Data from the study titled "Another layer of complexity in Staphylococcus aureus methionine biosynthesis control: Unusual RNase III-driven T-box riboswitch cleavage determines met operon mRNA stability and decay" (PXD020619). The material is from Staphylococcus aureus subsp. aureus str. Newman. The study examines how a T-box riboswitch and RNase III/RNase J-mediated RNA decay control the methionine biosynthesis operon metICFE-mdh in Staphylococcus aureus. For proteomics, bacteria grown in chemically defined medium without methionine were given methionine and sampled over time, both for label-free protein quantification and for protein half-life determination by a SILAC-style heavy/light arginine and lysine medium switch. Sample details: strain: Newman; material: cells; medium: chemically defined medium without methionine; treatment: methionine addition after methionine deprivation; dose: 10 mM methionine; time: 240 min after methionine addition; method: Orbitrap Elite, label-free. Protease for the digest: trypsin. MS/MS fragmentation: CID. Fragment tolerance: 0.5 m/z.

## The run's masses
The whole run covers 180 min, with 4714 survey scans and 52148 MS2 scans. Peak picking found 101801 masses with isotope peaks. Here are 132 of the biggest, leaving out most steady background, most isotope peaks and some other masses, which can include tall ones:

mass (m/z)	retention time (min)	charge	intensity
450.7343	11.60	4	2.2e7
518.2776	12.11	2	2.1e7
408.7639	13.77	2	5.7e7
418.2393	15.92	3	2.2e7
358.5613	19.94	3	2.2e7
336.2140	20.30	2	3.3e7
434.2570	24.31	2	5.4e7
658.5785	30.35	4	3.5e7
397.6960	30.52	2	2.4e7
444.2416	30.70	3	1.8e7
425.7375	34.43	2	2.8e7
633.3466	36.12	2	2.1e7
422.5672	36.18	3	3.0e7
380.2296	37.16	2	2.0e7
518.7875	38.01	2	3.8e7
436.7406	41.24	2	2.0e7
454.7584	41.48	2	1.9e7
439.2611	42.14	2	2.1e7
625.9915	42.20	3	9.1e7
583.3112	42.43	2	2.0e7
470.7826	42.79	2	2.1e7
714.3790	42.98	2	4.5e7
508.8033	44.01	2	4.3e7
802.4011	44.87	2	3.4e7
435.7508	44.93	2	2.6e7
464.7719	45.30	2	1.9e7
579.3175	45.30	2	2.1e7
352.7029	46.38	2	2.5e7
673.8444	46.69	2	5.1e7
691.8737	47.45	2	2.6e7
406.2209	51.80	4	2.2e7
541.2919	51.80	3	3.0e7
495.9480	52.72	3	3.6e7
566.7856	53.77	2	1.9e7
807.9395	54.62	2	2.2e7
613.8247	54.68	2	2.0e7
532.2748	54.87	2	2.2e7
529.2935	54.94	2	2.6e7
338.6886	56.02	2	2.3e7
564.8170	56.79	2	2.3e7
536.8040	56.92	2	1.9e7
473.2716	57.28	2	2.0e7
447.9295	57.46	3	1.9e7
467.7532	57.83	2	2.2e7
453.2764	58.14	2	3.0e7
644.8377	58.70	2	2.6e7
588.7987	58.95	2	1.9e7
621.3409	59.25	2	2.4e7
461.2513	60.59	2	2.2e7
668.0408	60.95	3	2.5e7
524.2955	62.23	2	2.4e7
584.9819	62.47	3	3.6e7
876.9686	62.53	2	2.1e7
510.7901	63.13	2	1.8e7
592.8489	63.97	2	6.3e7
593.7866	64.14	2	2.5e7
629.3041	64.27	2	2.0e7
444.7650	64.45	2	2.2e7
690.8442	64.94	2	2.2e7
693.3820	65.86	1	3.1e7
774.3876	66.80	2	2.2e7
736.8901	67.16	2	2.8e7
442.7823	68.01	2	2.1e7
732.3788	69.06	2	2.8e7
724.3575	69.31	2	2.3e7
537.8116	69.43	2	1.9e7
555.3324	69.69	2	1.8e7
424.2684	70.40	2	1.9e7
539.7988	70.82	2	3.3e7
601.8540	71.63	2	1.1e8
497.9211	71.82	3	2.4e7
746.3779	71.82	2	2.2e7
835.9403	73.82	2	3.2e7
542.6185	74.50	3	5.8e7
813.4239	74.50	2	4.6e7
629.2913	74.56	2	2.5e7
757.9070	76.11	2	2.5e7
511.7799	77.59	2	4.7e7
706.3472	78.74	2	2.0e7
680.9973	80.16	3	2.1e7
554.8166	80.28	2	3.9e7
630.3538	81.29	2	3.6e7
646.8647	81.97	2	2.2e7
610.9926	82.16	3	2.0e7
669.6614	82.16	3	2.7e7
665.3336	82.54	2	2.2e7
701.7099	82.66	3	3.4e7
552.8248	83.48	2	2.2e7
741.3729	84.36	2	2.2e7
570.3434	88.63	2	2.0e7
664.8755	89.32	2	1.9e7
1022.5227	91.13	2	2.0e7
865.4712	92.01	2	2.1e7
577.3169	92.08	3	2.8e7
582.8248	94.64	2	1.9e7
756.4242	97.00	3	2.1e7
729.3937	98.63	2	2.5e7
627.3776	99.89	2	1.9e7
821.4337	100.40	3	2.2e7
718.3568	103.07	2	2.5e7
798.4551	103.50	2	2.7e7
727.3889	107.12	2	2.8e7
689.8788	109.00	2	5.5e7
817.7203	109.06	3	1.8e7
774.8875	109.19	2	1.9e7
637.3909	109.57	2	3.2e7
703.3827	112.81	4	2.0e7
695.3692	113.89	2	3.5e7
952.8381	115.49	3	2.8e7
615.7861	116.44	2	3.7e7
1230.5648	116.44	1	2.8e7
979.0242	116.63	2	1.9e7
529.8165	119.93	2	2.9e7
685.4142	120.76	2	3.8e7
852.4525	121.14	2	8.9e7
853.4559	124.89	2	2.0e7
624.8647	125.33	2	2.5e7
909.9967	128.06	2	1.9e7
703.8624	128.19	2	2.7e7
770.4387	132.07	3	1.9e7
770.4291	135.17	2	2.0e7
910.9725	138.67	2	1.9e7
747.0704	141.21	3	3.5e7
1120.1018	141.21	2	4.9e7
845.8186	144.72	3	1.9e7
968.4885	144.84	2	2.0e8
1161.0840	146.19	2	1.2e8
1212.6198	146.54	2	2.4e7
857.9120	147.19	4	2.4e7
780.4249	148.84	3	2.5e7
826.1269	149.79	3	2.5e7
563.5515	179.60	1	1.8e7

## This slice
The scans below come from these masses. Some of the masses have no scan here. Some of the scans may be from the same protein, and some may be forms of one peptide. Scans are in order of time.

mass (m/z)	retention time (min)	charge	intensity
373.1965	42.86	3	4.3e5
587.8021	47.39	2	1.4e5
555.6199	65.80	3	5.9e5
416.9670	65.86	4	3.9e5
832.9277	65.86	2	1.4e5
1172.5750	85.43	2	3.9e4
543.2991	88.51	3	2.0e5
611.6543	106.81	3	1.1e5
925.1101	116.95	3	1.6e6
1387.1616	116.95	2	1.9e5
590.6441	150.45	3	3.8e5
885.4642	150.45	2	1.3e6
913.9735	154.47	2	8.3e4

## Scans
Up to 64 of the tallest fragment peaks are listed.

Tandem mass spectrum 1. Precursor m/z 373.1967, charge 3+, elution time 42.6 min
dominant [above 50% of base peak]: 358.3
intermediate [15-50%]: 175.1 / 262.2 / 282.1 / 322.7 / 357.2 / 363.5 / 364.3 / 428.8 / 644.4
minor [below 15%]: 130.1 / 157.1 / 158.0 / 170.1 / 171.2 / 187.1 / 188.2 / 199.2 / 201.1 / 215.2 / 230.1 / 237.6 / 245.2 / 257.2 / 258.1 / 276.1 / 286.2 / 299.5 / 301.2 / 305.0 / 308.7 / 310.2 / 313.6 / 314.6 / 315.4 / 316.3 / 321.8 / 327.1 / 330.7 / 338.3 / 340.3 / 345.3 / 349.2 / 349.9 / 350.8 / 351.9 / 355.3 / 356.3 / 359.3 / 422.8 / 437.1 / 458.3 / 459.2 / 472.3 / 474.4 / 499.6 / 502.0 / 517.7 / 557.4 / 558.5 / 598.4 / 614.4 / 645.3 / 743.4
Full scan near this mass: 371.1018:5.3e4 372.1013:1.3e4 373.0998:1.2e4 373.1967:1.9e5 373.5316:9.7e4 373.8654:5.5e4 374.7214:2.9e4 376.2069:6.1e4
Proposed sequence: DRGEWVISR
Chance of being right: 0.99
What each peak is: 157.1 = y1-H2O; 175.1 = y1; 188.2 = y3++; 237.6 = y4++; 245.2 = y2-NH3; 262.2 = y2; 322.7 = b5++; 358.3 = y3-NH3; 359.3 = y3-NH3 isotope; 428.8 = b7++; 458.3 = b4; 472.3 = b8++; 474.4 = y4; 502.0 = y8++; 644.4 = b5; 645.3 = b5 isotope; 743.4 = b6

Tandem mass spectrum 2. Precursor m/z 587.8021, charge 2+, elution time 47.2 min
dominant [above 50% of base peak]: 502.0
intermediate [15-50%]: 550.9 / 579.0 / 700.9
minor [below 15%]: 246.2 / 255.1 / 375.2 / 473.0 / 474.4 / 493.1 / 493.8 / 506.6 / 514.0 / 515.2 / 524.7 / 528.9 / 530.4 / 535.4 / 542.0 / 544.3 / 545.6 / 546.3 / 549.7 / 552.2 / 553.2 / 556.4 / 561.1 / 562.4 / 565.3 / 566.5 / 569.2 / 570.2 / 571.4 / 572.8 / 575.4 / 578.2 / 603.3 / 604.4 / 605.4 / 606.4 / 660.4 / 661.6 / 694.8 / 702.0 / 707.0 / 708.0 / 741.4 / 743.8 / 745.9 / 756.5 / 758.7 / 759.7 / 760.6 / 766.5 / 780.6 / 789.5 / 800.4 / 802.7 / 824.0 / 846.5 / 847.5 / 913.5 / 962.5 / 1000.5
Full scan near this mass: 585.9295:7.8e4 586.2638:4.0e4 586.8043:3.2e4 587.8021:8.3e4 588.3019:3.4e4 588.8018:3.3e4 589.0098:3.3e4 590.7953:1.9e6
Proposed sequence: D[+57.0215]RGEWVISR
Chance of being right: 0.35
Competing matches: [+57.0215]-DRGEWVISR (0.25); DRGE[+57.0215]WVISR (0.05)
The site of the modification is ambiguous.
What each peak is for the leading candidate: 375.2 = y3; 474.4 = y4; 502.0 = y8++; 515.2 = b4; 579.0 = precursor-H2O++; 660.4 = y5; 661.6 = y5 isotope; 789.5 = y6; 800.4 = b6; 846.5 = y7; 847.5 = y7 isotope; 913.5 = b7; 1000.5 = b8

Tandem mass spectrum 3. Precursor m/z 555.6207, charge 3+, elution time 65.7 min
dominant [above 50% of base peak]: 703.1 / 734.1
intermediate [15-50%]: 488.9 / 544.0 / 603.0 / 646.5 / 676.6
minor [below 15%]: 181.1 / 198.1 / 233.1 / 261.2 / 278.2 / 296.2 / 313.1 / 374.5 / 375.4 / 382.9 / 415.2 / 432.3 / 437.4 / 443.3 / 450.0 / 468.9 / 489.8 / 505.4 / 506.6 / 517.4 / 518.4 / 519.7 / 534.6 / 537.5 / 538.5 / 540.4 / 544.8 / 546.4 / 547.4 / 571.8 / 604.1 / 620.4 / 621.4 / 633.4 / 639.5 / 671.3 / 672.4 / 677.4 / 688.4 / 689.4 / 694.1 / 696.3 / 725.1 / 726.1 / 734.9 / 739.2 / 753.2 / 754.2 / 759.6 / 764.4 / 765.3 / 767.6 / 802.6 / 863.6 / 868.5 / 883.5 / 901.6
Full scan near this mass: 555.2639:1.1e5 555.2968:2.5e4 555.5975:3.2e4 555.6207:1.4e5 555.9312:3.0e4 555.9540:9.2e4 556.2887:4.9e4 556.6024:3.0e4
Proposed sequence: FLLSHGFVMDGEGKK
Chance of being right: 0.99
What each peak is: 233.1 = a2; 261.2 = b2; 374.5 = b3 or y7-NH3++; 382.9 = y7++; 432.3 = y8++; 603.0 = y11++ or b11++; 633.4 = y6; 646.5 = y12++; 694.1 = y13-H2O++; 703.1 = y13++; 759.6 = y14++; 764.4 = y7; 765.3 = y7 isotope; 802.6 = b7; 863.6 = y8; 901.6 = b8

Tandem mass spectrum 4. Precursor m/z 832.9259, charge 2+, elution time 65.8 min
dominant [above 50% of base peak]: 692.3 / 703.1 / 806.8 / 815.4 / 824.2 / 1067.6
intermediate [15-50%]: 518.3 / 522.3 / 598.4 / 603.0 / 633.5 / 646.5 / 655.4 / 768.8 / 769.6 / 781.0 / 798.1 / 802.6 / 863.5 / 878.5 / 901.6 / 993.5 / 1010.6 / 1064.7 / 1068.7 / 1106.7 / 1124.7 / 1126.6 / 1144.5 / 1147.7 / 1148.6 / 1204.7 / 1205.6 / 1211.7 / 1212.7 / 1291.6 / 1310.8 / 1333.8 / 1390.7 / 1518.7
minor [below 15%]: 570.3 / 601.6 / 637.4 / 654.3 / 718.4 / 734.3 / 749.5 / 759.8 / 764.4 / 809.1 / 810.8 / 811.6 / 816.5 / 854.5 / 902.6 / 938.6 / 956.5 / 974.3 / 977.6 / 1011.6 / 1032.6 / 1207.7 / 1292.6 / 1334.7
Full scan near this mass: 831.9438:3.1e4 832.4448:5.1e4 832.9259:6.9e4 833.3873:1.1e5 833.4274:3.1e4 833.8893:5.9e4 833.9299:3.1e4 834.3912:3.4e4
Same neutral mass as scan 3, in a different charge state and at about the same time. Shared peaks include scan 3's b7, b8, y6, y7, y8, y12++ and y13++.
Proposed sequence: FLLSHGFVMDGEGKK
Chance of being right: 0.99
What each peak is: 518.3 = y5; 598.4 = b5; 603.0 = y11++ or b11++; 633.5 = y6; 646.5 = y12++; 655.4 = b6; 703.1 = y13++; 764.4 = y7; 802.6 = b7; 824.2 = precursor-H2O++; 863.5 = y8; 901.6 = b8; 902.6 = b8 isotope; 1010.6 = y9; 1011.6 = y9 isotope; 1032.6 = b9; 1067.6 = y10; 1068.7 = y10 isotope; 1147.7 = b10; 1148.6 = b10 isotope; 1204.7 = y11 or b11; 1291.6 = y12; 1292.6 = y12 isotope; 1333.8 = b12; 1334.7 = b12 isotope; 1390.7 = b13; 1518.7 = b14

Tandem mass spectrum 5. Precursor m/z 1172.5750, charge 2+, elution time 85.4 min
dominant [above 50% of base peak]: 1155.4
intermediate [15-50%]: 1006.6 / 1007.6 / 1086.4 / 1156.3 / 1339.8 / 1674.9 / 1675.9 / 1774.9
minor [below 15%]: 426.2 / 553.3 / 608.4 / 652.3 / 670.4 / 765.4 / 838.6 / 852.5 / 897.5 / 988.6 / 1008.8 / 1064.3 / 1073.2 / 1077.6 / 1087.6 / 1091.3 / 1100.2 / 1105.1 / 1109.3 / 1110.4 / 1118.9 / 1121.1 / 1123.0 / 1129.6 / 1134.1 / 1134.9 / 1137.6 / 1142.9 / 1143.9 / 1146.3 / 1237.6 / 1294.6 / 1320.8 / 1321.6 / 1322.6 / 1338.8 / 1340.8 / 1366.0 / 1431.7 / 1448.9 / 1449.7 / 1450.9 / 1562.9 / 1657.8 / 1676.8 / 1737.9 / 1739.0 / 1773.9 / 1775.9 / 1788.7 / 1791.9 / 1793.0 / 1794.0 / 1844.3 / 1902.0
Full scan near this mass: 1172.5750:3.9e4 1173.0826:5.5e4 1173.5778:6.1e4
Proposed sequence: EAKDLLPEGFTHPGSPN[+0.9840]GTFTK
Chance of being right: 0.90
What each peak is: 426.2 = b4-H2O; 553.3 = y5; 652.3 = b6-H2O; 670.4 = b6; 765.4 = y7; 852.5 = y8; 988.6 = y10-H2O; 1006.6 = y10; 1008.8 = y19++; 1320.8 = b12-H2O; 1338.8 = b12; 1431.7 = y14-NH3; 1562.9 = b15-NH3; 1657.8 = y16-NH3; 1674.9 = y16; 1773.9 = b17-H2O; 1774.9 = b17-NH3; 1775.9 = b17-NH3 isotope; 1791.9 = b17

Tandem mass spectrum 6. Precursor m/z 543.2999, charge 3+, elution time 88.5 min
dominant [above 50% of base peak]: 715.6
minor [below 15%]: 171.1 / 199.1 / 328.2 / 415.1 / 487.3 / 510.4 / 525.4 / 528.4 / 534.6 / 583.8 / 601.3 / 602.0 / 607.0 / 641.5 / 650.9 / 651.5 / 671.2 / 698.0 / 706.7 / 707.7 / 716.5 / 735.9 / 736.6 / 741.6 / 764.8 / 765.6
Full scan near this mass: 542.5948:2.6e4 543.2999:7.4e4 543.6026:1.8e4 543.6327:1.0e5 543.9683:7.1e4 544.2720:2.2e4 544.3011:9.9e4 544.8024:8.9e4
Proposed sequence: VVEVDQALLDK[+57.0215]WR
Chance of being right: 0.30
Competing matches: VVEVDQALLD[+57.0215]KWR (0.05)
The site of the modification is ambiguous.
What each peak is for the leading candidate: 171.1 = a2; 199.1 = b2; 601.3 = y9++; 650.9 = y10++; 715.6 = y11++; 741.6 = b7; 764.8 = y12++

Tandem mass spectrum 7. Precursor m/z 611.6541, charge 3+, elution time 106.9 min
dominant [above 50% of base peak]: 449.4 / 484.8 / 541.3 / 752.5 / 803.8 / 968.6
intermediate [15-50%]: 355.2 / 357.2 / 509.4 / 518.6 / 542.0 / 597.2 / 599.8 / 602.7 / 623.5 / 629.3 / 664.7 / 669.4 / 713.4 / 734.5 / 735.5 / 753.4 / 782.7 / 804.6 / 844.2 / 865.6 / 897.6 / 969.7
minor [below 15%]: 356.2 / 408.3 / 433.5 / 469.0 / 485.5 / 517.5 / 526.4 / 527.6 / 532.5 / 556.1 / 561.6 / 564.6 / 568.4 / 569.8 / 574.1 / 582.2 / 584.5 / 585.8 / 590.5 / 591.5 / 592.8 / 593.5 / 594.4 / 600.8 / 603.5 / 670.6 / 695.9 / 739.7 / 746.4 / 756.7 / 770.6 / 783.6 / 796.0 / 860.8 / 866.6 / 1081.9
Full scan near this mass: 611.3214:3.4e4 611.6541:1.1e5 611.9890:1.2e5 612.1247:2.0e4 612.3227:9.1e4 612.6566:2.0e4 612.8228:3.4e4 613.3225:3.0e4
Proposed sequence: [+57.0215]-VRQDILDAIENTNFK
Chance of being right: 0.50
Competing matches: VRQD[+57.0215]ILDAIENTNFK (0.15)
The site of the modification is ambiguous.
What each peak is for the leading candidate: 408.3 = y3; 433.5 = y7++; 449.4 = b7++; 469.0 = y8++; 484.8 = b8++; 509.4 = y4; 526.4 = y9++; 541.3 = b9++; 623.5 = y5; 669.4 = b5; 670.6 = b5 isotope; 713.4 = b12++; 734.5 = y6-H2O; 735.5 = y6-NH3; 752.5 = y6; 753.4 = y6 isotope; 770.6 = b13++; 844.2 = b14++; 865.6 = y7; 866.6 = y7 isotope; 897.6 = b7; 968.6 = b8; 969.7 = b8 isotope

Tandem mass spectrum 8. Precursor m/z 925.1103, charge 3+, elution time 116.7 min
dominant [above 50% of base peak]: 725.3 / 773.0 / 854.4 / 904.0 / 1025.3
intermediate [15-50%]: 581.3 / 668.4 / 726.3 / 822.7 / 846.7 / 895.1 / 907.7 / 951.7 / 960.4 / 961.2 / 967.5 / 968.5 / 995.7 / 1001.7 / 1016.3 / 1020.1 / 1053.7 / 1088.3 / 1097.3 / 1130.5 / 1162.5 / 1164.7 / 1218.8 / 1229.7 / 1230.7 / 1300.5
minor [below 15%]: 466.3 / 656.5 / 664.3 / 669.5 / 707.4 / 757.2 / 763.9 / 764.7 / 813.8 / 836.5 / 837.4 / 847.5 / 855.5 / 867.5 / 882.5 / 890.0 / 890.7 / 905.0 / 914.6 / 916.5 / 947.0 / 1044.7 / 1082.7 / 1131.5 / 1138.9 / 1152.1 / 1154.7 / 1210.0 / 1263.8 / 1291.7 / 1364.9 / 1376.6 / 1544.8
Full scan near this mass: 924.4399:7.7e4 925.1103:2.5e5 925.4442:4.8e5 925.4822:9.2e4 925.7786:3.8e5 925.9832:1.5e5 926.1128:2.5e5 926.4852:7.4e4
Proposed sequence: GVLETRPELSFPADMYLEGSDQYR
Chance of being right: 0.99
What each peak is: 466.3 = y3; 581.3 = y4; 656.5 = b6; 664.3 = b12++; 668.4 = y5; 669.5 = y5 isotope; 707.4 = y6-H2O; 725.3 = y6; 726.3 = y6 isotope; 757.2 = b14++; 763.9 = y13-H2O++; 773.0 = y13++; 822.7 = b15++; 836.5 = y7-H2O; 837.4 = y7-H2O isotope; 846.7 = y14++; 854.4 = y7; 855.5 = y7 isotope; 882.5 = b8; 890.0 = y15++; 895.1 = b16-H2O++; 904.0 = b16++; 951.7 = b17-H2O++; 960.4 = b17++; 967.5 = y8; 968.5 = y8 isotope; 995.7 = b9; 1016.3 = b18-H2O++; 1025.3 = b18++; 1044.7 = b19-H2O++; 1053.7 = b19++; 1082.7 = b10; 1088.3 = b20-H2O++; 1097.3 = b20++; 1130.5 = y9; 1131.5 = y9 isotope; 1154.7 = b21++; 1218.8 = b22++; 1229.7 = b11; 1230.7 = b11 isotope; 1300.5 = b23++; 1376.6 = y11; 1544.8 = y13

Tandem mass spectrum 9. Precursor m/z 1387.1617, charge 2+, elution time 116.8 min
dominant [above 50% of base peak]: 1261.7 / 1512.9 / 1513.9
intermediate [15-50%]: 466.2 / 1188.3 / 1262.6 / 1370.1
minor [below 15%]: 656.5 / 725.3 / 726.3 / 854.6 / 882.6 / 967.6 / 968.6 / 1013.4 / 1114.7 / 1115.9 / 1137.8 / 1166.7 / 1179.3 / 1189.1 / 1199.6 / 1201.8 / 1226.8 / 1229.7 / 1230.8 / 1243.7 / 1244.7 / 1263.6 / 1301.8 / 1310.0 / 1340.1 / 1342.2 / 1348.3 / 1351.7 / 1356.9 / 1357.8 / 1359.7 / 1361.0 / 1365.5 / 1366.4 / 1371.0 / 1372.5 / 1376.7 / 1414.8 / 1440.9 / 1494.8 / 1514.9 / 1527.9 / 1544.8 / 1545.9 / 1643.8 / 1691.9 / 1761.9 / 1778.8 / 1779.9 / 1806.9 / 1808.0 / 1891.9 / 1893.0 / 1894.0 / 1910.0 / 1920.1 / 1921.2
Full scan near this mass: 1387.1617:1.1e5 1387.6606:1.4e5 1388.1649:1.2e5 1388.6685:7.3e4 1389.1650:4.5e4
The same neutral mass as scan 8, in a different charge state and at about the same time. Shared peaks include scan 8's b6, b8, b11, y3, y6, y11 and y13.
Proposed sequence: GVLETRPELSFPADMYLEGSDQYR
Chance of being right: 0.99
What each peak is: 466.2 = y3; 656.5 = b6; 725.3 = y6; 726.3 = y6 isotope; 882.6 = b8; 1137.8 = y19++; 1188.3 = y20++; 1201.8 = a11; 1229.7 = b11; 1230.8 = b11 isotope; 1261.7 = y10; 1262.6 = y10 isotope; 1359.7 = y11-NH3; 1376.7 = y11; 1494.8 = b14-H2O; 1512.9 = b14; 1513.9 = b14 isotope; 1527.9 = y13-NH3; 1544.8 = y13; 1545.9 = y13 isotope; 1643.8 = b15; 1691.9 = y14; 1761.9 = y15-NH3; 1778.8 = y15; 1779.9 = y15 isotope; 1806.9 = b16; 1891.9 = y16; 1893.0 = y16 isotope; 1920.1 = b17; 1921.2 = b17 isotope

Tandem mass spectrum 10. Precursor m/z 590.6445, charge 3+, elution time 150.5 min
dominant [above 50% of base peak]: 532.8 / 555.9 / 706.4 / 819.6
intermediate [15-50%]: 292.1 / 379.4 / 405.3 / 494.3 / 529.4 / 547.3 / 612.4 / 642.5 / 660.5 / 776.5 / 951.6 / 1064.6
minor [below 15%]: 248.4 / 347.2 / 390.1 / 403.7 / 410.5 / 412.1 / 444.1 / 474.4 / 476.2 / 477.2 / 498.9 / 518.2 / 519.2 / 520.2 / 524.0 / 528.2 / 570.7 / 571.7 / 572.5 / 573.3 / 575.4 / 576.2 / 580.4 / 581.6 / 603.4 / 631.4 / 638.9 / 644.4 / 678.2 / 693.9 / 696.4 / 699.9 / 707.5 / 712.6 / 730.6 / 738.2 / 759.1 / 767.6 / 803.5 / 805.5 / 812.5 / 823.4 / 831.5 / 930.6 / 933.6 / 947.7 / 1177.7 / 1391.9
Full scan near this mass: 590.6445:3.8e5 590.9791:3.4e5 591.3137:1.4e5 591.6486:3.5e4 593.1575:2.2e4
Proposed sequence: SMQTVLYQILVDMTK
Chance of being right: 0.99
What each peak is: 248.4 = y2; 347.2 = b3; 379.4 = y3; 410.5 = y7++; 412.1 = b7++; 474.4 = y8++; 476.2 = b8++ or y4-H2O; 494.3 = y4; 524.0 = b9-H2O++; 529.4 = b5-H2O; 532.8 = b9++; 547.3 = b5; 555.9 = y9++; 575.4 = y5-H2O; 580.4 = b10-H2O++; 603.4 = y10-H2O++; 612.4 = y10++; 638.9 = b11++; 642.5 = b6-H2O; 660.5 = b6; 696.4 = b12++; 706.4 = y6; 707.5 = y6 isotope; 712.6 = y12++; 767.6 = y13-H2O++; 776.5 = y13++; 803.5 = b14-H2O++; 805.5 = b7-H2O; 812.5 = b14++; 819.6 = y7; 823.4 = b7; 930.6 = y8-NH3; 933.6 = b8-H2O; 947.7 = y8; 951.6 = b8; 1064.6 = b9; 1177.7 = b10; 1391.9 = b12

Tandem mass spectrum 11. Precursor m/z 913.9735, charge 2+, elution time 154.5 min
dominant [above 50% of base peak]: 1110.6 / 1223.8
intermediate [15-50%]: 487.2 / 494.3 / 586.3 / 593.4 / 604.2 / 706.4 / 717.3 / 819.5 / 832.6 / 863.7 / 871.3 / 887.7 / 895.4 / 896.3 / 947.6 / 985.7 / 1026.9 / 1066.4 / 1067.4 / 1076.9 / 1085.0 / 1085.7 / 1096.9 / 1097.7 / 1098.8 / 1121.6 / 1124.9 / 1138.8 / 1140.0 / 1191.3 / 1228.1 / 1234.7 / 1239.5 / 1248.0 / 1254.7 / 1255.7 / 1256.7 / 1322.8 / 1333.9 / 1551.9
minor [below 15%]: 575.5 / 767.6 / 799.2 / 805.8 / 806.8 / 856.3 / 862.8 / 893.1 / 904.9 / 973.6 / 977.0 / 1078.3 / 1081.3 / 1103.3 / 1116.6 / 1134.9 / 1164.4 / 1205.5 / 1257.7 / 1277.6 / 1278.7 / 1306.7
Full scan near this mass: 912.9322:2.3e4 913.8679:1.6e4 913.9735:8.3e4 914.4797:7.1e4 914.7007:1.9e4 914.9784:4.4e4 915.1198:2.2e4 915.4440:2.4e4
Relative to scan 10, the neutral mass is about 57.02 Da heavier. Shared peaks include that scan's y4, y6, y7 and y8. Shifted by that mass: scan 10's b5 to 604.2, b6 to 717.3, b9 to 1121.6, b10 to 1234.7.
Proposed sequence: [+57.0215]-SMQTVLYQILVDMTK
Chance of being right: 0.65
Competing matches: SM[+57.0215]QTVLYQILVDMTK (0.05)
The site of the modification is ambiguous.
What each peak is for the leading candidate: 487.2 = b4-H2O; 494.3 = y4; 586.3 = b5-H2O; 593.4 = y5; 604.2 = b5; 706.4 = y6; 717.3 = b6; 819.5 = y7; 947.6 = y8; 1110.6 = y9; 1121.6 = b9; 1223.8 = y10; 1234.7 = b10; 1322.8 = y11; 1333.9 = b11; 1551.9 = y13

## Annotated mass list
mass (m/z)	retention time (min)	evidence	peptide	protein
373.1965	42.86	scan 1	DRGEWVISR	ileS
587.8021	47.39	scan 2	D[+57.0215]RGEWVISR (only a guess)	ileS, if the peptide is right
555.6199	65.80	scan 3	FLLSHGFVMDGEGKK	ileS
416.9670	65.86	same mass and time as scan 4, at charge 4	FLLSHGFVMDGEGKK	ileS
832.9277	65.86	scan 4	FLLSHGFVMDGEGKK	ileS
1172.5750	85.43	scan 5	EAKDLLPEGFTHPGSPN[+0.9840]GTFTK	ileS
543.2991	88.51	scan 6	VVEVDQALLDK[+57.0215]WR (only a guess)	ileS, if the peptide is right
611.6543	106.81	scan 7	[+57.0215]-VRQDILDAIENTNFK (only a guess)	ileS, if the peptide is right
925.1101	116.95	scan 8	GVLETRPELSFPADMYLEGSDQYR	ileS
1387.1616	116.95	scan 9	GVLETRPELSFPADMYLEGSDQYR	ileS
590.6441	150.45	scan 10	SMQTVLYQILVDMTK	ileS
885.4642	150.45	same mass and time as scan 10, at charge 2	SMQTVLYQILVDMTK	ileS
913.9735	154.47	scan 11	[+57.0215]-SMQTVLYQILVDMTK (uncertain)	ileS, if the peptide is right

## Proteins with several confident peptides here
- Scans 1, 3, 4, 5, 8, 9 and 10: 5 peptides of Isoleucine--tRNA ligase (ileS, A6QG93). These scans cover residues 447-455, 499-520, 537-560, 581-595 and 740-754 of its 917 residues. Scans 2, 6, 7 and 11 may belong here too.